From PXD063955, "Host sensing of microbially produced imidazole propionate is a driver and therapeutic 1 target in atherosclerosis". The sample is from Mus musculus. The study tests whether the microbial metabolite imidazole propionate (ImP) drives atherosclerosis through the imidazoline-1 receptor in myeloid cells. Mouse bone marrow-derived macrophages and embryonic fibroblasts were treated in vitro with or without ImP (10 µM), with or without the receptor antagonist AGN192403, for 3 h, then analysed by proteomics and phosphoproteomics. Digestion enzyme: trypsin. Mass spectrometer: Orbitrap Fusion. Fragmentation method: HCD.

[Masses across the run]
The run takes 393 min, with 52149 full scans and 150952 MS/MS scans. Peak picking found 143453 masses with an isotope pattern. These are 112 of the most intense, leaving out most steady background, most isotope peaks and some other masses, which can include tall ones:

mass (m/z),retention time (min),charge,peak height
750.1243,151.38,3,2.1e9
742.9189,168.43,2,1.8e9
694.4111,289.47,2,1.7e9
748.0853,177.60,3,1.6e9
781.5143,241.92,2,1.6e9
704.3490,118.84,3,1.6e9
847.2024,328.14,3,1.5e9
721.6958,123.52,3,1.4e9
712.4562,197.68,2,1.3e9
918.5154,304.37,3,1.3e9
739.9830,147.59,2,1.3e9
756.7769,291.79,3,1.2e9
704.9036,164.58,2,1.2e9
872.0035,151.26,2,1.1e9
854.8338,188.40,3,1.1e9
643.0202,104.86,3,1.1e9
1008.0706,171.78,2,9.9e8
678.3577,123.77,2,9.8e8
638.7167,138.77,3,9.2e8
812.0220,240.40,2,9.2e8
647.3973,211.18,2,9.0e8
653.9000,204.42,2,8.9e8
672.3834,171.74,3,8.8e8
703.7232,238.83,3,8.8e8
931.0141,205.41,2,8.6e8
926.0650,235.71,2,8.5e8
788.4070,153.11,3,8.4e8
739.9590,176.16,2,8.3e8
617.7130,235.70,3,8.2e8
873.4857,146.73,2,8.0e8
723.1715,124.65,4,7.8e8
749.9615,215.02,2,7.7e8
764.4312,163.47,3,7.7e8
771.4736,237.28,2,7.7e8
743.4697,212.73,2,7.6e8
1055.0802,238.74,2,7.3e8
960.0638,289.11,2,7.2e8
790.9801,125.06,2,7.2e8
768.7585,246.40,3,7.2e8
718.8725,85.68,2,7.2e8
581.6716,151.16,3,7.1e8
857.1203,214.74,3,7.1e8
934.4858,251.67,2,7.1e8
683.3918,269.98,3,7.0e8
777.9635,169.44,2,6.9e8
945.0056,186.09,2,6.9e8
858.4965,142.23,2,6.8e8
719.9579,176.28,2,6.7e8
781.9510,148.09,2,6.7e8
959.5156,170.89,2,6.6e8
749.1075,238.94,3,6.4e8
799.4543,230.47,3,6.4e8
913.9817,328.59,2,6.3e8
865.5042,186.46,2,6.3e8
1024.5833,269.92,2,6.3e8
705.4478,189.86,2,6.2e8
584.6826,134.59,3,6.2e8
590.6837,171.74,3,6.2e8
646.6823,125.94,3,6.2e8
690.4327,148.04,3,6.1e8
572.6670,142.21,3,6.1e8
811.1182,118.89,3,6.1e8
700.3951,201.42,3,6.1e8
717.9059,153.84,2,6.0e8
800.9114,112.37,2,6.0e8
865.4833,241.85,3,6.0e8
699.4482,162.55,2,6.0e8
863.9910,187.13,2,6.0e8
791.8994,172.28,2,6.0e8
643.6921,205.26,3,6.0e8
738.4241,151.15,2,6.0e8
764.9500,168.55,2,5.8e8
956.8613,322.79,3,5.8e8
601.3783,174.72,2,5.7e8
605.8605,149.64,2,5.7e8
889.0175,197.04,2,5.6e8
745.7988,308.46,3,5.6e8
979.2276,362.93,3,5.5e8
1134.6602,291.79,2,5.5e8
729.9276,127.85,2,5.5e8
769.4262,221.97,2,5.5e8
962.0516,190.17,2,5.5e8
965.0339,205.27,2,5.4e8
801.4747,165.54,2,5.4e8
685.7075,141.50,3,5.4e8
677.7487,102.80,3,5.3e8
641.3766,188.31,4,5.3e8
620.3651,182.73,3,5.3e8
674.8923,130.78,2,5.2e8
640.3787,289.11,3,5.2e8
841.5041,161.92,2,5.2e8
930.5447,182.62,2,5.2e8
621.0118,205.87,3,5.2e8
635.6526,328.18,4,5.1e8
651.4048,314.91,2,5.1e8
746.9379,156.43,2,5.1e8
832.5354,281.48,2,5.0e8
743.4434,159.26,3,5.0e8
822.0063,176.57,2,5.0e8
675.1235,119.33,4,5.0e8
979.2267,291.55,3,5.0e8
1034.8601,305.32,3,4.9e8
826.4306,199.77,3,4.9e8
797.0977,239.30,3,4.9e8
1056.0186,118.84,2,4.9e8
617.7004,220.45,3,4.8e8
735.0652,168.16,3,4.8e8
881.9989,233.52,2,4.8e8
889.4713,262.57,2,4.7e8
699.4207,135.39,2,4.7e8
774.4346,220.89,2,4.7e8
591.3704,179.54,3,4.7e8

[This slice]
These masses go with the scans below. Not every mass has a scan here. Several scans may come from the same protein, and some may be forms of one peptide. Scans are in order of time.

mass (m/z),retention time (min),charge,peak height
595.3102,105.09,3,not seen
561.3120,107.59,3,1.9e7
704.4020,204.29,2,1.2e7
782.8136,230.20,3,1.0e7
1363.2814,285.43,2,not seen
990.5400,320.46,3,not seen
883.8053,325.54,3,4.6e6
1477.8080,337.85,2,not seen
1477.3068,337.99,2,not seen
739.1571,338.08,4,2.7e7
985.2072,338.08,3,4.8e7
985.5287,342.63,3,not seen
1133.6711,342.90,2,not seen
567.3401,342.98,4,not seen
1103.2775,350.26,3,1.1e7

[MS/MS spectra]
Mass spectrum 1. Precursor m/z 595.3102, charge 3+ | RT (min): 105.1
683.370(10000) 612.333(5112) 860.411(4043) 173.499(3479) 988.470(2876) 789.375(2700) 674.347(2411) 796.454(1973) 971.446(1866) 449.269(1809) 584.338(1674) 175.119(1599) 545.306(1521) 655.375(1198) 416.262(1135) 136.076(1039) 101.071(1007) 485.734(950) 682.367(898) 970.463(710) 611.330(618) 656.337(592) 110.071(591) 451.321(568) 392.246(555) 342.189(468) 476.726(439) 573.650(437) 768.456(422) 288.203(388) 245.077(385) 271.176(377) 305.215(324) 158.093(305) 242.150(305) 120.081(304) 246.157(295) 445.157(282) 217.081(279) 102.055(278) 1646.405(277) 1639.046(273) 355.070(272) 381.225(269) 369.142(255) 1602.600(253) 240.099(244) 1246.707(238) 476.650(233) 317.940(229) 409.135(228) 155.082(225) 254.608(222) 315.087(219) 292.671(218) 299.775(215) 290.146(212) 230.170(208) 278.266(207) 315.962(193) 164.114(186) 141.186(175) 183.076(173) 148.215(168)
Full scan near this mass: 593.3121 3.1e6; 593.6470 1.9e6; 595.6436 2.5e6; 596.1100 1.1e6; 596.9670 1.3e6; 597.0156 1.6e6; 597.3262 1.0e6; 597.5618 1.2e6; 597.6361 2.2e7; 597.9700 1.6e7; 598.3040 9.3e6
Candidates:
  (tmtpro)-SGYAIQADEEQLR	99%
From: Nuclear pore complex protein Nup54 (Nup54, Q8BTS4)
Matched peaks:
683.370(10000)[b4] 612.333(5112)[b3] 860.411(4043)[y7] 173.499(3479)[?] 988.470(2876)[y8] 789.375(2700)[y6] 674.347(2411)[y5] 796.454(1973)[b5] 971.446(1866)[y8-NH3] 449.269(1809)[b2] 584.338(1674)[a3] 175.119(1599)[y1] 545.306(1521)[y4] 655.375(1198)[a4] 416.262(1135)[y3] 136.076(1039)[imm. Y] 101.071(1007)[imm. Q] 485.734(950)[y8-H2O(2+)] 682.367(898)[?] 970.463(710)[y8-H2O] 611.330(618)[?] 656.337(592)[y5-H2O] 110.071(591)[?] 451.321(568)[?] 392.246(555)[b1] 342.189(468)[?] 476.726(439)[?] 573.650(437)[?] 768.456(422)[a5] 288.203(388)[y2] 245.077(385)[internal-DE] 271.176(377)[y2-NH3] 305.215(324)[cleaved tag] 158.093(305)[y1-NH3] 242.150(305)[internal-IQ] 120.081(304)[?] 246.157(295)[?] 445.157(282)[internal-ADEE] 217.081(279)[internal-DE-CO] 102.055(278)[imm. E] 1646.405(277)[?] 1639.046(273)[?] 355.070(272)[?] 381.225(269)[?] 369.142(255)[?] 1602.600(253)[?] 240.099(244)[?] 1246.707(238)[?] 476.650(233)[?] 317.940(229)[?] 409.135(228)[?] 155.082(225)[?] 254.608(222)[?] 315.087(219)[?] 292.671(218)[?] 299.775(215)[?] 290.146(212)[?] 230.170(208)[?] 278.266(207)[?] 315.962(193)[?] 164.114(186)[?] 141.186(175)[?] 183.076(173)[?] 148.215(168)[?]

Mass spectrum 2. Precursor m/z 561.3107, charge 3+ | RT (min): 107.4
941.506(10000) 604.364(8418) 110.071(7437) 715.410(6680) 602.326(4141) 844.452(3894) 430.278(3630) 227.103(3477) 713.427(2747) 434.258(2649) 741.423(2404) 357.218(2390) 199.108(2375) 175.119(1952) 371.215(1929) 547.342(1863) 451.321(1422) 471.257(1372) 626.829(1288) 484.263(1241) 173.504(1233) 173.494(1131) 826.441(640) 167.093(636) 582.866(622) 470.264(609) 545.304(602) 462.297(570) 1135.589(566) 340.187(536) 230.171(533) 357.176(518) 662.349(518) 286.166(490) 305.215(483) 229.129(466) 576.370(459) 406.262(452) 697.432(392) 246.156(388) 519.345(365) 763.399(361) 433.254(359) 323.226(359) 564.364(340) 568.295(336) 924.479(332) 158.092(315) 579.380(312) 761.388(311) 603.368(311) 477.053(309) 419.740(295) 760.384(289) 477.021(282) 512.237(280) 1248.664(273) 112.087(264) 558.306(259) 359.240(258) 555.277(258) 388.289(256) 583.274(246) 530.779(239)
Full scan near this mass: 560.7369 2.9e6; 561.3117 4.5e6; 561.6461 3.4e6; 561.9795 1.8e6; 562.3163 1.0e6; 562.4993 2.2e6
Candidates:
  (tmtpro)-ELGHPEIGDAIAR	99%
From: Farnesyl pyrophosphate synthase (Fdps, Q920E5)
Matched peaks:
941.506(10000)[y9] 604.364(8418)[b3] 110.071(7437)[imm. H] 715.410(6680)[y7] 602.326(4141)[y6] 844.452(3894)[y8] 430.278(3630)[y4] 227.103(3477)[internal-PE] 713.427(2747)[a4] 434.258(2649)[b1] 741.423(2404)[b4] 357.218(2390)[?] 199.108(2375)[internal-PE-CO] 175.119(1952)[y1] 371.215(1929)[b4(2+)] 547.342(1863)[b2] 451.321(1422)[?] 471.257(1372)[y9(2+)] 626.829(1288)[b9(2+)] 484.263(1241)[b6(2+)] 173.504(1233)[?] 173.494(1131)[?] 826.441(640)[y8-H2O] 167.093(636)[?] 582.866(622)[?] 470.264(609)[?] 545.304(602)[y5] 462.297(570)[?] 1135.589(566)[y11] 340.187(536)[internal-PEI] 230.171(533)[?] 357.176(518)[internal-IGDA] 662.349(518)[b10(2+)] 286.166(490)[?] 305.215(483)[cleaved tag] 229.129(466)[y2-NH3] 576.370(459)[a3] 406.262(452)[a1] 697.432(392)[?] 246.156(388)[y2] 519.345(365)[a2] 763.399(361)[?] 433.254(359)[?] 323.226(359)[?] 564.364(340)[?] 568.295(336)[y11(2+)] 924.479(332)[y9-NH3] 158.092(315)[y1-NH3] 579.380(312)[?] 761.388(311)[?] 603.368(311)[?] 477.053(309)[?] 419.740(295)[b5(2+)] 760.384(289)[?] 477.021(282)[?] 512.237(280)[internal-PEIGD] 1248.664(273)[y12] 112.087(264)[imm. R-NH3] 558.306(259)[?] 359.240(258)[y3] 555.277(258)[?] 388.289(256)[?] 583.274(246)[internal-PEIGDA] 530.779(239)[y10-H2O(2+)]

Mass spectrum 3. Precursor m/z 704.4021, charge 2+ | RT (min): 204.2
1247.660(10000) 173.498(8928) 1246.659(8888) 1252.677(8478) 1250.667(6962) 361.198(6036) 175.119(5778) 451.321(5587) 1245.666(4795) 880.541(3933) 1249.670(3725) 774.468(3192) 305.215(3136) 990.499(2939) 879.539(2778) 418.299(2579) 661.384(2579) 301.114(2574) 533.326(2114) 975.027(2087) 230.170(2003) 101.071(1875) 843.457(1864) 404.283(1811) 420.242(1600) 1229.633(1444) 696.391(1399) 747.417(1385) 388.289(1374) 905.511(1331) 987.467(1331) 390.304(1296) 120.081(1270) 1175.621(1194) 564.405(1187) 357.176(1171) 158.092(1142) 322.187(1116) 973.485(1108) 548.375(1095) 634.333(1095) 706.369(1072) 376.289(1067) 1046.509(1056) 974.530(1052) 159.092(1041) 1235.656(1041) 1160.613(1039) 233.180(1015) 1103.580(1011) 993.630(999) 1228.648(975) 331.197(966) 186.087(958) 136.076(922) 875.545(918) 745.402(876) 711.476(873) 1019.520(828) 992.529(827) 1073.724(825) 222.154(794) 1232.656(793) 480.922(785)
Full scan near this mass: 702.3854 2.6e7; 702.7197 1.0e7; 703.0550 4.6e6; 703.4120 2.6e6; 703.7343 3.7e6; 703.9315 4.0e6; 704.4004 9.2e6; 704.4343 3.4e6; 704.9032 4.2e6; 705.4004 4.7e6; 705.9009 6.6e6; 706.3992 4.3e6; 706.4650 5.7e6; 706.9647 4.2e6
Candidates:
  (tmtpro)-LNELMSQIR	99%
From: Nuclear pore complex protein Nup54 (Nup54, Q8BTS4)
Matched peaks:
1247.660(10000)[?] 173.498(8928)[?] 1246.659(8888)[?] 1252.677(8478)[?] 1250.667(6962)[?] 361.198(6036)[?] 175.119(5778)[y1] 451.321(5587)[?] 1245.666(4795)[?] 880.541(3933)[?] 1249.670(3725)[?] 774.468(3192)[b4] 305.215(3136)[cleaved tag] 990.499(2939)[y8] 879.539(2778)[?] 418.299(2579)[b1] 661.384(2579)[b3] 301.114(2574)[?] 533.326(2114)[?] 975.027(2087)[?] 230.170(2003)[?] 101.071(1875)[imm. Q] 843.457(1864)[?] 404.283(1811)[?] 420.242(1600)[?] 1229.633(1444)[?] 696.391(1399)[?] 747.417(1385)[y6] 388.289(1374)[?] 905.511(1331)[b5] 987.467(1331)[?] 390.304(1296)[a1] 120.081(1270)[?] 1175.621(1194)[?] 564.405(1187)[?] 357.176(1171)[?] 158.092(1142)[y1-NH3] 322.187(1116)[?] 973.485(1108)[y8-NH3] 548.375(1095)[?] 634.333(1095)[y5] 706.369(1072)[?] 376.289(1067)[?] 1046.509(1056)[?] 974.530(1052)[b6-H2O] 159.092(1041)[?] 1235.656(1041)[?] 1160.613(1039)[?] 233.180(1015)[?] 1103.580(1011)[b7-NH3] 993.630(999)[?] 1228.648(975)[?] 331.197(966)[?] 186.087(958)[?] 136.076(922)[?] 875.545(918)[?] 745.402(876)[?] 711.476(873)[?] 1019.520(828)[?] 992.529(827)[?] 1073.724(825)[?] 222.154(794)[?] 1232.656(793)[?] 480.922(785)[?]

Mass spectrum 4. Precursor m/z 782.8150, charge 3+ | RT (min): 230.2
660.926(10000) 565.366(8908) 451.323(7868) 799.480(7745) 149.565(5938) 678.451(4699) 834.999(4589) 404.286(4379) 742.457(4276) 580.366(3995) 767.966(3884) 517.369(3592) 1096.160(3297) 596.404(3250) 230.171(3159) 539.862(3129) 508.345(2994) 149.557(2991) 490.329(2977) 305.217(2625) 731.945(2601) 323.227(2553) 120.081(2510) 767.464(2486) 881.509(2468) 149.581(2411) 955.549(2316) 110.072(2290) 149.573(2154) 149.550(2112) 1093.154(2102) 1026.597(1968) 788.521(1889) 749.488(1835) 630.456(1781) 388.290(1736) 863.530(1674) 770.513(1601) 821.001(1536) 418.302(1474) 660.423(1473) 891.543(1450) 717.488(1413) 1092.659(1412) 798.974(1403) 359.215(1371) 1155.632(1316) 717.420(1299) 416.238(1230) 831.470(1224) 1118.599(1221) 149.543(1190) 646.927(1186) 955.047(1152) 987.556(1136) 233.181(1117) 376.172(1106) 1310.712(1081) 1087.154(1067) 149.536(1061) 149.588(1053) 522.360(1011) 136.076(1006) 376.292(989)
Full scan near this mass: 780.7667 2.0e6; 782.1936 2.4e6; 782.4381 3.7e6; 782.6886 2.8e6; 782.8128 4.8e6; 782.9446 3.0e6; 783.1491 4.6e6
Candidates:
  (tmtpro)-LK(tmtpro)EVLEYNALGGK(tmtpro)	99%
From: Farnesyl pyrophosphate synthase (Fdps, Q920E5)
Matched peaks:
660.926(10000)[b6(2+)] 565.366(8908)[y3] 451.323(7868)[y1] 799.480(7745)[b8(2+)] 149.565(5938)[?] 678.451(4699)[y4] 834.999(4589)[b9(2+)] 404.286(4379)[?] 742.457(4276)[b7(2+)] 580.366(3995)[?] 767.966(3884)[?] 517.369(3592)[?] 1096.160(3297)[?] 596.404(3250)[b5(2+)] 230.171(3159)[?] 539.862(3129)[b4(2+)] 508.345(2994)[y2] 149.557(2991)[?] 490.329(2977)[b3(2+)] 305.217(2625)[cleaved tag] 731.945(2601)[?] 323.227(2553)[?] 120.081(2510)[?] 767.464(2486)[?] 881.509(2468)[?] 149.581(2411)[?] 955.549(2316)[?] 110.072(2290)[?] 149.573(2154)[?] 149.550(2112)[?] 1093.154(2102)[?] 1026.597(1968)[y7] 788.521(1889)[?] 749.488(1835)[y5] 630.456(1781)[?] 388.290(1736)[?] 863.530(1674)[y6] 770.513(1601)[?] 821.001(1536)[?] 418.302(1474)[b1] 660.423(1473)[?] 891.543(1450)[b10(2+)] 717.488(1413)[?] 1092.659(1412)[?] 798.974(1403)[?] 359.215(1371)[?] 1155.632(1316)[y8] 717.420(1299)[?] 416.238(1230)[?] 831.470(1224)[?] 1118.599(1221)[?] 149.543(1190)[?] 646.927(1186)[?] 955.047(1152)[?] 987.556(1136)[?] 233.181(1117)[?] 376.172(1106)[?] 1310.712(1081)[?] 1087.154(1067)[?] 149.536(1061)[?] 149.588(1053)[?] 522.360(1011)[?] 136.076(1006)[imm. Y] 376.292(989)[?]

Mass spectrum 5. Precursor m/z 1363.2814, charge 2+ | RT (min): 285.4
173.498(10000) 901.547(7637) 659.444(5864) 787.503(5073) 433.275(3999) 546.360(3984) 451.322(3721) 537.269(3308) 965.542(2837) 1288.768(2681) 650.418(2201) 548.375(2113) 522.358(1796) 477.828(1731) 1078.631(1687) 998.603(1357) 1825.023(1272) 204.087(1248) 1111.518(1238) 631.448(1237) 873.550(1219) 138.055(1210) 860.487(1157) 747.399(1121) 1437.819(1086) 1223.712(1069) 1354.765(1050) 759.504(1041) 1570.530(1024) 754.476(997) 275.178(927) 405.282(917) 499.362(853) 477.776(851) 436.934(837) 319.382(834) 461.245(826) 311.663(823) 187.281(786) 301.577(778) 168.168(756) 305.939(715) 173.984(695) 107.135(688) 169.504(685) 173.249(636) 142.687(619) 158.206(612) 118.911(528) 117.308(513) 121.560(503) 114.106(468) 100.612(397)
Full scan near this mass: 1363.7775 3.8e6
Candidates:
  (tmtpro)-QLLQNPPAGVDPIIWEQAK(tmtpro)	99%
From: Nuclear pore complex protein Nup54 (Nup54, Q8BTS4)
Matched peaks:
173.498(10000)[?] 901.547(7637)[b5] 659.444(5864)[b3] 787.503(5073)[b4] 433.275(3999)[b1] 546.360(3984)[b2] 451.322(3721)[y1] 537.269(3308)[internal-PPAGVD] 965.542(2837)[y5] 1288.768(2681)[y8] 650.418(2201)[y3] 548.375(2113)[?] 522.358(1796)[y2] 477.828(1731)[?] 1078.631(1687)[y6] 998.603(1357)[b6] 1825.023(1272)[y14] 204.087(1248)[?] 1111.518(1238)[?] 631.448(1237)[a3] 873.550(1219)[a5] 138.055(1210)[?] 860.487(1157)[?] 747.399(1121)[?] 1437.819(1086)[b11] 1223.712(1069)[b9] 1354.765(1050)[prec-NH3(2+)] 759.504(1041)[a4] 1570.530(1024)[?] 754.476(997)[?] 275.178(927)[?] 405.282(917)[a1] 499.362(853)[?] 477.776(851)[?] 436.934(837)[?] 319.382(834)[?] 461.245(826)[?] 311.663(823)[?] 187.281(786)[?] 301.577(778)[?] 168.168(756)[?] 305.939(715)[?] 173.984(695)[?] 107.135(688)[?] 169.504(685)[?] 173.249(636)[?] 142.687(619)[?] 158.206(612)[?] 118.911(528)[?] 117.308(513)[?] 121.560(503)[?] 114.106(468)[?] 100.612(397)[?]

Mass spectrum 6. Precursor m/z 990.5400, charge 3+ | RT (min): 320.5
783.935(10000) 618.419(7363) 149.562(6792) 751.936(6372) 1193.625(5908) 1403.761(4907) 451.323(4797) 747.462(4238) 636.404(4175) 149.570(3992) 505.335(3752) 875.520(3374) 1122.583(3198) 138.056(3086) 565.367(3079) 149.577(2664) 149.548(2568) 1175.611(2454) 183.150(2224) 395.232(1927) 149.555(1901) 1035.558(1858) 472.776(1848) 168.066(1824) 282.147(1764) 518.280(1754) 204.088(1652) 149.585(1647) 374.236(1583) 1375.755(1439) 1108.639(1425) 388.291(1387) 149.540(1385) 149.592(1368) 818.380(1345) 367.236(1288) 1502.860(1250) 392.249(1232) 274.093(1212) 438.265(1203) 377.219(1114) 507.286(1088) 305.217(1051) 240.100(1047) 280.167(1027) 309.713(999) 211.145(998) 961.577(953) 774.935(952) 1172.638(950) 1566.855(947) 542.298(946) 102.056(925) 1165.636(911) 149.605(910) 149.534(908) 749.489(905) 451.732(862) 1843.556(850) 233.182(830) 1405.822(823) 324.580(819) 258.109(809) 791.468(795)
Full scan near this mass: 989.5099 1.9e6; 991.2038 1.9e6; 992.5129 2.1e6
Candidates:
  (tmtpro)-SLIEQC(cam)SAPLPPSIFM(ox)ELANK(tmtpro)	99%
From: Farnesyl pyrophosphate synthase (Fdps, Q920E5)
Matched peaks:
783.935(10000)[y11(2+)] 618.419(7363)[b3] 149.562(6792)[?] 751.936(6372)[y11-CH4SO(2+)] 1193.625(5908)[b8] 1403.761(4907)[b10] 451.323(4797)[y1] 747.462(4238)[b4] 636.404(4175)[y3] 149.570(3992)[?] 505.335(3752)[b2] 875.520(3374)[b5] 1122.583(3198)[b7] 138.056(3086)[?] 565.367(3079)[y2] 149.577(2664)[?] 149.548(2568)[?] 1175.611(2454)[b8-H2O] 183.150(2224)[internal-PL-CO] 395.232(1927)[internal-LPPS] 149.555(1901)[?] 1035.558(1858)[b6] 472.776(1848)[?] 168.066(1824)[?] 282.147(1764)[internal-PPS] 518.280(1754)[?] 204.088(1652)[?] 149.585(1647)[?] 374.236(1583)[?] 1375.755(1439)[?] 1108.639(1425)[y7-CH4SO] 388.291(1387)[?] 149.540(1385)[?] 149.592(1368)[?] 818.380(1345)[?] 367.236(1288)[?] 1502.860(1250)[y11-CH4SO] 392.249(1232)[b1] 274.093(1212)[?] 438.265(1203)[?] 377.219(1114)[?] 507.286(1088)[?] 305.217(1051)[cleaved tag] 240.100(1047)[internal-EQ-H2O] 280.167(1027)[?] 309.713(999)[?] 211.145(998)[internal-PL] 961.577(953)[y6-CH4SO] 774.935(952)[y11-H2O(2+)] 1172.638(950)[y7] 1566.855(947)[y11] 542.298(946)[internal-PPSIF] 102.056(925)[imm. E] 1165.636(911)[a8] 149.605(910)[?] 149.534(908)[?] 749.489(905)[y4] 451.732(862)[?] 1843.556(850)[?] 233.182(830)[?] 1405.822(823)[?] 324.580(819)[?] 258.109(809)[internal-EQ] 791.468(795)[?]

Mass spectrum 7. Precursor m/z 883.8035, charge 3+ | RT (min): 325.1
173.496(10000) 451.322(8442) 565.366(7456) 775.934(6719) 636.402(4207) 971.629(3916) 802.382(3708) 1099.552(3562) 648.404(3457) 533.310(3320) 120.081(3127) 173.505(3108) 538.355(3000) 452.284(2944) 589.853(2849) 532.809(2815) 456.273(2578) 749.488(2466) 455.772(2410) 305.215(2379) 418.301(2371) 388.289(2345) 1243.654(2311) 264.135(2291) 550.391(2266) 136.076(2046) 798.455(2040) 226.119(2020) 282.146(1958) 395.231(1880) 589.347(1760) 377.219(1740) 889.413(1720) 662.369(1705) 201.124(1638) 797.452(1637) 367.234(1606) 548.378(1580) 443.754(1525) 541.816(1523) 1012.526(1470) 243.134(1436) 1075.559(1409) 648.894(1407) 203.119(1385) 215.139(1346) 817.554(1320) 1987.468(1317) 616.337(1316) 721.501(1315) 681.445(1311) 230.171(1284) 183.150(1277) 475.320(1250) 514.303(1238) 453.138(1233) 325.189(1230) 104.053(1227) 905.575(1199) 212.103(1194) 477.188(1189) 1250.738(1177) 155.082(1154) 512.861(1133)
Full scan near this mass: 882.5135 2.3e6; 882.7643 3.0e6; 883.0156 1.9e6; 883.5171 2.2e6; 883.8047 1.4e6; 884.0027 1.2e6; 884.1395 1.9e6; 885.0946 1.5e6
Against scan 6, the neutral mass is about 320.21 Da lighter. Shared peaks include scan 6's y1, y2, y3 and y4.
Candidates:
  SLIEQC(cam)SAPLPPSIFMELANK(tmtpro)	90%
From: Farnesyl pyrophosphate synthase (Fdps, Q920E5)
Matched peaks:
173.496(10000)[?] 451.322(8442)[y1] 565.366(7456)[y2] 775.934(6719)[y11(2+)] 636.402(4207)[y3] 971.629(3916)[?] 802.382(3708)[?] 1099.552(3562)[b10] 648.404(3457)[?] 533.310(3320)[?] 120.081(3127)[imm. F] 173.505(3108)[?] 538.355(3000)[?] 452.284(2944)[?] 589.853(2849)[?] 532.809(2815)[?] 456.273(2578)[?] 749.488(2466)[y4] 455.772(2410)[?] 305.215(2379)[cleaved tag] 418.301(2371)[?] 388.289(2345)[?] 1243.654(2311)[?] 264.135(2291)[internal-PPS-H2O] 550.391(2266)[?] 136.076(2046)[?] 798.455(2040)[?] 226.119(2020)[?] 282.146(1958)[internal-PPS] 395.231(1880)[internal-LPPS] 589.347(1760)[?] 377.219(1740)[?] 889.413(1720)[b8] 662.369(1705)[?] 201.124(1638)[b2] 797.452(1637)[?] 367.234(1606)[?] 548.378(1580)[?] 443.754(1525)[?] 541.816(1523)[?] 1012.526(1470)[?] 243.134(1436)[?] 1075.559(1409)[?] 648.894(1407)[?] 203.119(1385)[?] 215.139(1346)[?] 817.554(1320)[?] 1987.468(1317)[?] 616.337(1316)[?] 721.501(1315)[?] 681.445(1311)[?] 230.171(1284)[?] 183.150(1277)[?] 475.320(1250)[?] 514.303(1238)[?] 453.138(1233)[?] 325.189(1230)[?] 104.053(1227)[imm. M] 905.575(1199)[?] 212.103(1194)[?] 477.188(1189)[?] 1250.738(1177)[?] 155.082(1154)[?] 512.861(1133)[?]

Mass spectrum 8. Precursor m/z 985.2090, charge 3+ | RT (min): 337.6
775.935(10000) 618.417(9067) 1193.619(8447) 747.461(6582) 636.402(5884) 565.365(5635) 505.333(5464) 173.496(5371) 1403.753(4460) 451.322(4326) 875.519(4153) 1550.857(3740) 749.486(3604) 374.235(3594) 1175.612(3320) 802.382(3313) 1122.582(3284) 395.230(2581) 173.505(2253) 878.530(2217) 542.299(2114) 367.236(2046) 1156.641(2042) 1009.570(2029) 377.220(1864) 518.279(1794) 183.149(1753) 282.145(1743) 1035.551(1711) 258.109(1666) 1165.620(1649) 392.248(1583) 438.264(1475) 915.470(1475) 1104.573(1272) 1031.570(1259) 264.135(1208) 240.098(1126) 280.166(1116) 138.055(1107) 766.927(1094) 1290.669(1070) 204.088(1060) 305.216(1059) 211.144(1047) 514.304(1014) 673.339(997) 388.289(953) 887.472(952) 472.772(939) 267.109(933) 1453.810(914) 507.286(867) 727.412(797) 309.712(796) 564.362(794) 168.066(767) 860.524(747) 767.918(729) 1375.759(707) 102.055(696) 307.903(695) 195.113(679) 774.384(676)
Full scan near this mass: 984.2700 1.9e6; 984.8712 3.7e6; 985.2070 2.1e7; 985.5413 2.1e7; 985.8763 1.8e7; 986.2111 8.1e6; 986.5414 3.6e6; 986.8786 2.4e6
Relative to scan 7, this peptide measures about 304.22 Da heavier. Shared peaks include scan 7's y1, y2, y3, y4 and y11(2+). Moved by the same mass: that scan's b2 to 505.333, b8 to 1193.619, b10 to 1403.753.
Candidates:
  (tmtpro)-SLIEQC(cam)SAPLPPSIFMELANK(tmtpro)	99%
From: Farnesyl pyrophosphate synthase (Fdps, Q920E5)
Matched peaks:
775.935(10000)[y11(2+)] 618.417(9067)[b3] 1193.619(8447)[b8] 747.461(6582)[b4] 636.402(5884)[y3] 565.365(5635)[y2] 505.333(5464)[b2] 173.496(5371)[?] 1403.753(4460)[b10] 451.322(4326)[y1] 875.519(4153)[b5] 1550.857(3740)[y11] 749.486(3604)[y4] 374.235(3594)[?] 1175.612(3320)[b8-H2O] 802.382(3313)[?] 1122.582(3284)[b7] 395.230(2581)[internal-LPPS] 173.505(2253)[?] 878.530(2217)[y5] 542.299(2114)[internal-PPSIF] 367.236(2046)[?] 1156.641(2042)[y7] 1009.570(2029)[y6] 377.220(1864)[?] 518.279(1794)[?] 183.149(1753)[internal-PL-CO] 282.145(1743)[internal-PPS] 1035.551(1711)[b6] 258.109(1666)[internal-EQ] 1165.620(1649)[a8] 392.248(1583)[b1] 438.264(1475)[?] 915.470(1475)[?] 1104.573(1272)[b7-H2O] 1031.570(1259)[?] 264.135(1208)[internal-PPS-H2O] 240.098(1126)[internal-EQ-H2O] 280.166(1116)[?] 138.055(1107)[?] 766.927(1094)[y11-H2O(2+)] 1290.669(1070)[b9] 204.088(1060)[?] 305.216(1059)[cleaved tag] 211.144(1047)[internal-PL] 514.304(1014)[?] 673.339(997)[internal-PPSIFM] 388.289(953)[?] 887.472(952)[?] 472.772(939)[?] 267.109(933)[?] 1453.810(914)[y10] 507.286(867)[?] 727.412(797)[y10(2+)] 309.712(796)[?] 564.362(794)[?] 168.066(767)[?] 860.524(747)[y5-H2O] 767.918(729)[?] 1375.759(707)[a10] 102.055(696)[imm. E] 307.903(695)[?] 195.113(679)[internal-PP] 774.384(676)[?]

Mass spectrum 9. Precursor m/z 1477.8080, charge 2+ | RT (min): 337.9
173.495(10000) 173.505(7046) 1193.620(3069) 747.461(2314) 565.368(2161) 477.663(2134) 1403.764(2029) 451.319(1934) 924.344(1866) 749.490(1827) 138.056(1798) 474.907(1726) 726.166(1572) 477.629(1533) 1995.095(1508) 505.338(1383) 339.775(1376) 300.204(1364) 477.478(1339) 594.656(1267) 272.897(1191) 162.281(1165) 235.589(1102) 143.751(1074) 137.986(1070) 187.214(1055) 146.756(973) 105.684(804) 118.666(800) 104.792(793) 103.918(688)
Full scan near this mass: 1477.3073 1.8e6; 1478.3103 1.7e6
Candidates:
  (tmtpro)-SLIEQC(cam)SAPLPPSIFMELANK(tmtpro) with an M+1 precursor	90%
From: Farnesyl pyrophosphate synthase (Fdps, Q920E5)
Matched peaks:
173.495(10000)[?] 173.505(7046)[?] 1193.620(3069)[b8] 747.461(2314)[b4] 565.368(2161)[y2] 477.663(2134)[?] 1403.764(2029)[b10] 451.319(1934)[y1] 924.344(1866)[?] 749.490(1827)[y4] 138.056(1798)[?] 474.907(1726)[?] 726.166(1572)[?] 477.629(1533)[?] 1995.095(1508)[?] 505.338(1383)[b2] 339.775(1376)[?] 300.204(1364)[?] 477.478(1339)[?] 594.656(1267)[?] 272.897(1191)[?] 162.281(1165)[?] 235.589(1102)[?] 143.751(1074)[?] 137.986(1070)[?] 187.214(1055)[?] 146.756(973)[?] 105.684(804)[?] 118.666(800)[?] 104.792(793)[?] 103.918(688)[?]

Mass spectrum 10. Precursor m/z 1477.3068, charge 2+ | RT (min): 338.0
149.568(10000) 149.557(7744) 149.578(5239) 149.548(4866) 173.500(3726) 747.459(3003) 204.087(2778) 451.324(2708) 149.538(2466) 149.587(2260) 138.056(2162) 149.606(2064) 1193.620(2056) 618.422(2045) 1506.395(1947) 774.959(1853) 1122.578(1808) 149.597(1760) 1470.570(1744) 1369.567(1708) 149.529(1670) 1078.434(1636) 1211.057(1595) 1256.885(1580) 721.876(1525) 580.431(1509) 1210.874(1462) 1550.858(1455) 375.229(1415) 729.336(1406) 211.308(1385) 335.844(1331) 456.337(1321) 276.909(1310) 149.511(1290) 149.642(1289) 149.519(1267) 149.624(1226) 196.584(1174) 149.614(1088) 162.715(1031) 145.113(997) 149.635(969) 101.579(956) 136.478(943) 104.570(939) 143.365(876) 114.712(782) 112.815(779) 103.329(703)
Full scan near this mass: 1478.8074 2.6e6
Same neutral mass as scan 8, at another charge and at about the same time. Recurring here: that scan's b3, b4, b7, b8, y1 and y11.
Candidates:
  (tmtpro)-SLIEQC(cam)SAPLPPSIFMELANK(tmtpro)	90%
From: Farnesyl pyrophosphate synthase (Fdps, Q920E5)
Matched peaks:
149.568(10000)[?] 149.557(7744)[?] 149.578(5239)[?] 149.548(4866)[?] 173.500(3726)[?] 747.459(3003)[b4] 204.087(2778)[?] 451.324(2708)[y1] 149.538(2466)[?] 149.587(2260)[?] 138.056(2162)[?] 149.606(2064)[?] 1193.620(2056)[b8] 618.422(2045)[b3] 1506.395(1947)[?] 774.959(1853)[?] 1122.578(1808)[b7] 149.597(1760)[?] 1470.570(1744)[?] 1369.567(1708)[?] 149.529(1670)[?] 1078.434(1636)[?] 1211.057(1595)[?] 1256.885(1580)[?] 721.876(1525)[?] 580.431(1509)[?] 1210.874(1462)[?] 1550.858(1455)[y11] 375.229(1415)[?] 729.336(1406)[?] 211.308(1385)[?] 335.844(1331)[?] 456.337(1321)[?] 276.909(1310)[?] 149.511(1290)[?] 149.642(1289)[?] 149.519(1267)[?] 149.624(1226)[?] 196.584(1174)[?] 149.614(1088)[?] 162.715(1031)[?] 145.113(997)[?] 149.635(969)[?] 101.579(956)[?] 136.478(943)[?] 104.570(939)[?] 143.365(876)[?] 114.712(782)[?] 112.815(779)[?] 103.329(703)[?]

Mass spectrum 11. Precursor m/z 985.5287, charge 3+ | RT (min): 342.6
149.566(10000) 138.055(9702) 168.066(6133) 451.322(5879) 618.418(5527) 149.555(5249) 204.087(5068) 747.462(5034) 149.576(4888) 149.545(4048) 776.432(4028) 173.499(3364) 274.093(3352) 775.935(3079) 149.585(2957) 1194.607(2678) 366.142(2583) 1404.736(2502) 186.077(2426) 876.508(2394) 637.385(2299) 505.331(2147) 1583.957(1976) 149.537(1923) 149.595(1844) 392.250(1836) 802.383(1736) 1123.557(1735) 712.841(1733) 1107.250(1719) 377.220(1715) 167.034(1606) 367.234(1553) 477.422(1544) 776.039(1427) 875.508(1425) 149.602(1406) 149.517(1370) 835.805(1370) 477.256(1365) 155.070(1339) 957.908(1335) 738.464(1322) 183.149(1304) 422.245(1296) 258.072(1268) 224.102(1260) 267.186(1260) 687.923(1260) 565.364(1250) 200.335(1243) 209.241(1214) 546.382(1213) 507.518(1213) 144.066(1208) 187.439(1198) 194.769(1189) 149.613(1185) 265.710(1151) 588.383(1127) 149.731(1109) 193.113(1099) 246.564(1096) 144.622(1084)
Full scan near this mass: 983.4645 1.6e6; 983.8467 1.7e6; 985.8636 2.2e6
Compared with scan 8, the neutral mass is about 0.96 Da heavier. Recurring here: scan 8's b1, b2, b3, b4, y1, y2 and y11(2+). Moved by the same mass: scan 8's b7 to 1123.557, b10 to 1404.736.
Candidates:
  (tmtpro)-SLIEQ(deam)C(cam)SAPLPPSIFMELANK(tmtpro)	98%
From: Farnesyl pyrophosphate synthase (Fdps, Q920E5)
Matched peaks:
149.566(10000)[?] 138.055(9702)[?] 168.066(6133)[?] 451.322(5879)[y1] 618.418(5527)[b3] 149.555(5249)[?] 204.087(5068)[?] 747.462(5034)[b4] 149.576(4888)[?] 149.545(4048)[?] 776.432(4028)[y11(2+)+i] 173.499(3364)[?] 274.093(3352)[?] 775.935(3079)[y11(2+)] 149.585(2957)[?] 1194.607(2678)[b8] 366.142(2583)[?] 1404.736(2502)[b10] 186.077(2426)[?] 876.508(2394)[b5] 637.385(2299)[?] 505.331(2147)[b2] 1583.957(1976)[?] 149.537(1923)[?] 149.595(1844)[?] 392.250(1836)[b1] 802.383(1736)[?] 1123.557(1735)[b7] 712.841(1733)[?] 1107.250(1719)[?] 377.220(1715)[?] 167.034(1606)[?] 367.234(1553)[?] 477.422(1544)[?] 776.039(1427)[?] 875.508(1425)[?] 149.602(1406)[?] 149.517(1370)[?] 835.805(1370)[?] 477.256(1365)[?] 155.070(1339)[?] 957.908(1335)[?] 738.464(1322)[?] 183.149(1304)[?] 422.245(1296)[?] 258.072(1268)[?] 224.102(1260)[?] 267.186(1260)[?] 687.923(1260)[?] 565.364(1250)[y2] 200.335(1243)[?] 209.241(1214)[?] 546.382(1213)[?] 507.518(1213)[?] 144.066(1208)[?] 187.439(1198)[?] 194.769(1189)[?] 149.613(1185)[?] 265.710(1151)[?] 588.383(1127)[?] 149.731(1109)[?] 193.113(1099)[?] 246.564(1096)[?] 144.622(1084)[?]

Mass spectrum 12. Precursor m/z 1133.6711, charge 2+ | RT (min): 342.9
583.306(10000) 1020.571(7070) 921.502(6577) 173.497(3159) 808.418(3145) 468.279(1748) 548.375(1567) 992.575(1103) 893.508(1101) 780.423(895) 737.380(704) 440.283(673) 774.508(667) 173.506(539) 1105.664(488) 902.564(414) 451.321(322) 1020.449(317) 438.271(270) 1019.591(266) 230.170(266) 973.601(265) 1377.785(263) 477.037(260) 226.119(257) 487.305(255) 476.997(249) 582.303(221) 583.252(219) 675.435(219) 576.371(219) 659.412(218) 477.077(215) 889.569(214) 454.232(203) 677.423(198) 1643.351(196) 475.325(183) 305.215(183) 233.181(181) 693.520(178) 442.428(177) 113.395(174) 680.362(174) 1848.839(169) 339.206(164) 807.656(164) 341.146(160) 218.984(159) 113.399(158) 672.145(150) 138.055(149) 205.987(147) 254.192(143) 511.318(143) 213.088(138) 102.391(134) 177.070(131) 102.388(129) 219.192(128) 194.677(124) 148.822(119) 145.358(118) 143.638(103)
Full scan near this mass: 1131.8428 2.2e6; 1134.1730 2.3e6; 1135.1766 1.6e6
Candidates:
  (tmtpro)-GLTVVQAFQELVEPK(tmtpro)	90%
From: Farnesyl pyrophosphate synthase (Fdps, Q920E5)
Matched peaks:
583.306(10000)[?] 1020.571(7070)[?] 921.502(6577)[?] 173.497(3159)[?] 808.418(3145)[?] 468.279(1748)[?] 548.375(1567)[y2] 992.575(1103)[?] 893.508(1101)[?] 780.423(895)[?] 737.380(704)[?] 440.283(673)[?] 774.508(667)[b5] 173.506(539)[?] 1105.664(488)[?] 902.564(414)[b6] 451.321(322)[y1] 1020.449(317)[?] 438.271(270)[?] 1019.591(266)[?] 230.170(266)[?] 973.601(265)[b7] 1377.785(263)[b10] 477.037(260)[?] 226.119(257)[?] 487.305(255)[?] 476.997(249)[?] 582.303(221)[?] 583.252(219)[?] 675.435(219)[b4] 576.371(219)[b3] 659.412(218)[y3-H2O] 477.077(215)[?] 889.569(214)[y5] 454.232(203)[?] 677.423(198)[y3] 1643.351(196)[?] 475.325(183)[b2] 305.215(183)[cleaved tag] 233.181(181)[?] 693.520(178)[?] 442.428(177)[?] 113.395(174)[?] 680.362(174)[?] 1848.839(169)[?] 339.206(164)[?] 807.656(164)[?] 341.146(160)[?] 218.984(159)[?] 113.399(158)[?] 672.145(150)[?] 138.055(149)[?] 205.987(147)[?] 254.192(143)[?] 511.318(143)[?] 213.088(138)[?] 102.391(134)[?] 177.070(131)[?] 102.388(129)[?] 219.192(128)[?] 194.677(124)[?] 148.822(119)[?] 145.358(118)[?] 143.638(103)[?]

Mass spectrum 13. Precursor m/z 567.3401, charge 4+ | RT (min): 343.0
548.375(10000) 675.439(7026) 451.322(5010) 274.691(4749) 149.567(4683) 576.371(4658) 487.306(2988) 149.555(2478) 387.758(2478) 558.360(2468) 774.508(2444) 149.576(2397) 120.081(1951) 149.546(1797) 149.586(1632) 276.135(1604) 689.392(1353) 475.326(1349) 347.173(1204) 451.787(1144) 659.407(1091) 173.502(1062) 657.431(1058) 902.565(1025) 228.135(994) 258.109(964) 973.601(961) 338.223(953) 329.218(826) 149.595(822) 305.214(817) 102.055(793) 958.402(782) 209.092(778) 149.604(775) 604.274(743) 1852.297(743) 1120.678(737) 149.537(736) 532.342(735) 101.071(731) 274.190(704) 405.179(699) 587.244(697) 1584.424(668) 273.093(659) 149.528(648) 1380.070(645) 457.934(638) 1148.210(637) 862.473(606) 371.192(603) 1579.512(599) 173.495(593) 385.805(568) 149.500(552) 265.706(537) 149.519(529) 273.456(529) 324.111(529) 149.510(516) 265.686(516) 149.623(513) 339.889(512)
Same neutral mass as scan 12, in a different charge state and at about the same time. Recurring here: that scan's b2, b3, b4, b5, b6, b7, y1 and y2.
Candidates:
  (tmtpro)-GLTVVQAFQELVEPK(tmtpro)	99%
From: Farnesyl pyrophosphate synthase (Fdps, Q920E5)
Matched peaks:
548.375(10000)[y2] 675.439(7026)[b4] 451.322(5010)[y1] 274.691(4749)[y2(2+)] 149.567(4683)[?] 576.371(4658)[b3] 487.306(2988)[?] 149.555(2478)[?] 387.758(2478)[?] 558.360(2468)[b3-H2O] 774.508(2444)[b5] 149.576(2397)[?] 120.081(1951)[imm. F] 149.546(1797)[?] 149.586(1632)[?] 276.135(1604)[internal-FQ] 689.392(1353)[?] 475.326(1349)[b2] 347.173(1204)[internal-QAF] 451.787(1144)[?] 659.407(1091)[y3-H2O] 173.502(1062)[?] 657.431(1058)[b4-H2O] 902.565(1025)[b6] 228.135(994)[internal-VQ] 258.109(964)[internal-QE] 973.601(961)[b7] 338.223(953)[?] 329.218(826)[?] 149.595(822)[?] 305.214(817)[cleaved tag] 102.055(793)[imm. E] 958.402(782)[?] 209.092(778)[?] 149.604(775)[?] 604.274(743)[?] 1852.297(743)[?] 1120.678(737)[b8] 149.537(736)[?] 532.342(735)[?] 101.071(731)[imm. Q] 274.190(704)[?] 405.179(699)[internal-FQE] 587.244(697)[?] 1584.424(668)[?] 273.093(659)[?] 149.528(648)[?] 1380.070(645)[?] 457.934(638)[?] 1148.210(637)[?] 862.473(606)[?] 371.192(603)[internal-QEL] 1579.512(599)[?] 173.495(593)[?] 385.805(568)[?] 149.500(552)[?] 265.706(537)[?] 149.519(529)[?] 273.456(529)[?] 324.111(529)[?] 149.510(516)[?] 265.686(516)[?] 149.623(513)[?] 339.889(512)[?]

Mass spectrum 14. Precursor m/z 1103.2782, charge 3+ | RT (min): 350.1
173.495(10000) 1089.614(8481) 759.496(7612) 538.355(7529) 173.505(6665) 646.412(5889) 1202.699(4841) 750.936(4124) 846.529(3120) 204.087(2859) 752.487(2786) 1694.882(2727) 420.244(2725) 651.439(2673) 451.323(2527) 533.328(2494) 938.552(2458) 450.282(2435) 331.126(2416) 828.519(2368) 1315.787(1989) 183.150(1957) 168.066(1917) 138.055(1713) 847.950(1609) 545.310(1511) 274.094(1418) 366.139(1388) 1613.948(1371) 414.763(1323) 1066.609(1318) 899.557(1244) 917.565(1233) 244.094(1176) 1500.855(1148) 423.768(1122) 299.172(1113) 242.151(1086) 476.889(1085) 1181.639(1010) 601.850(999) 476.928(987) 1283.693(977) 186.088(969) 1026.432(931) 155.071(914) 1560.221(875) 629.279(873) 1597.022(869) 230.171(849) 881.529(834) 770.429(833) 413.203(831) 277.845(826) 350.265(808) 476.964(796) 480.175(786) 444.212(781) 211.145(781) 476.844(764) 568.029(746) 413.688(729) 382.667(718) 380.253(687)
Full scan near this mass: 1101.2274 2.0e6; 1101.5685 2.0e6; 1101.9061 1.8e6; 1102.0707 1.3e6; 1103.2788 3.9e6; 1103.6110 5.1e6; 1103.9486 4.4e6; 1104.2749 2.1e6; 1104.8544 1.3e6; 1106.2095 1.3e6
Candidates:
  (tmtpro)-LDIISEDISELQK(tmtpro)NQTTTM(ox)AK(tmtpro) with an M+1 precursor	30%
  (tmtpro)-LDIISEDISELQK(tmtpro)N(deam)QTTTM(ox)AK(tmtpro)	25%
  (tmtpro)-LDIISEDISELQ(deam)K(tmtpro)NQTTTM(ox)AK(tmtpro)	15%
  (tmtpro)-LDIISEDISELQK(tmtpro)NQ(deam)TTTM(ox)AK(tmtpro)	15%
The 1 Da shift has two readings: isotope or deamidation.
From: Nuclear pore complex protein Nup54 (Nup54, Q8BTS4)
Matched peaks under the best match:
173.495(10000)[?] 1089.614(8481)[?] 759.496(7612)[b4] 538.355(7529)[?] 173.505(6665)[?] 646.412(5889)[b3] 1202.699(4841)[?] 750.936(4124)[?] 846.529(3120)[b5] 204.087(2859)[?] 752.487(2786)[?] 1694.882(2727)[?] 420.244(2725)[?] 651.439(2673)[?] 451.323(2527)[y1] 533.328(2494)[b2] 938.552(2458)[?] 450.282(2435)[?] 331.126(2416)[?] 828.519(2368)[b5-H2O] 1315.787(1989)[?] 183.150(1957)[?] 168.066(1917)[?] 138.055(1713)[?] 847.950(1609)[?] 545.310(1511)[?] 274.094(1418)[?] 366.139(1388)[?] 1613.948(1371)[?] 414.763(1323)[?] 1066.609(1318)[?] 899.557(1244)[?] 917.565(1233)[?] 244.094(1176)[?] 1500.855(1148)[?] 423.768(1122)[?] 299.172(1113)[?] 242.151(1086)[?] 476.889(1085)[?] 1181.639(1010)[?] 601.850(999)[?] 476.928(987)[?] 1283.693(977)[?] 186.088(969)[?] 1026.432(931)[?] 155.071(914)[?] 1560.221(875)[?] 629.279(873)[?] 1597.022(869)[?] 230.171(849)[?] 881.529(834)[?] 770.429(833)[?] 413.203(831)[?] 277.845(826)[?] 350.265(808)[?] 476.964(796)[?] 480.175(786)[?] 444.212(781)[?] 211.145(781)[?] 476.844(764)[?] 568.029(746)[?] 413.688(729)[?] 382.667(718)[?] 380.253(687)[?]

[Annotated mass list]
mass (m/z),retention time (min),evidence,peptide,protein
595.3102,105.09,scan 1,(tmtpro)-SGYAIQADEEQLR,Nup54
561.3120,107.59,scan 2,(tmtpro)-ELGHPEIGDAIAR,Fdps
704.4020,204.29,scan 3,(tmtpro)-LNELMSQIR,Nup54
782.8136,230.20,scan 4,(tmtpro)-LK(tmtpro)EVLEYNALGGK(tmtpro),Fdps
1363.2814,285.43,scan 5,(tmtpro)-QLLQNPPAGVDPIIWEQAK(tmtpro),Nup54
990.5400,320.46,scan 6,(tmtpro)-SLIEQC(cam)SAPLPPSIFM(ox)ELANK(tmtpro),Fdps
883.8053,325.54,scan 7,SLIEQC(cam)SAPLPPSIFMELANK(tmtpro),Fdps
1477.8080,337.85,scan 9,(tmtpro)-SLIEQC(cam)SAPLPPSIFMELANK(tmtpro) with an M+1 precursor,Fdps
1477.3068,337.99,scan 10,(tmtpro)-SLIEQC(cam)SAPLPPSIFMELANK(tmtpro),Fdps
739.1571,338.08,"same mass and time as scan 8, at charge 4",(tmtpro)-SLIEQC(cam)SAPLPPSIFMELANK(tmtpro),Fdps
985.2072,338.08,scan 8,(tmtpro)-SLIEQC(cam)SAPLPPSIFMELANK(tmtpro),Fdps
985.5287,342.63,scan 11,(tmtpro)-SLIEQ(deam)C(cam)SAPLPPSIFMELANK(tmtpro),Fdps
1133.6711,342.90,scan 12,(tmtpro)-GLTVVQAFQELVEPK(tmtpro),Fdps
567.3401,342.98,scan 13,(tmtpro)-GLTVVQAFQELVEPK(tmtpro),Fdps
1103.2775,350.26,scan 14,(tmtpro)-LDIISEDISELQK(tmtpro)NQTTTM(ox)AK(tmtpro) with an M+1 precursor (uncertain),Nup54

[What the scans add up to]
- Scans 1, 3, 5 and 14: 4 peptides of Nuclear pore complex protein Nup54 (Nup54, Q8BTS4). These scans cover residues 298-316, 354-374, 402-414 and 434-442 of its 510 residues.
- Scans 2, 4, 6, 7, 8, 9, 10, 11, 12 and 13: 4 peptides of Farnesyl pyrophosphate synthase (Fdps, Q920E5). These scans cover residues 32-57, 61-75 and 327-347 of its 353 residues.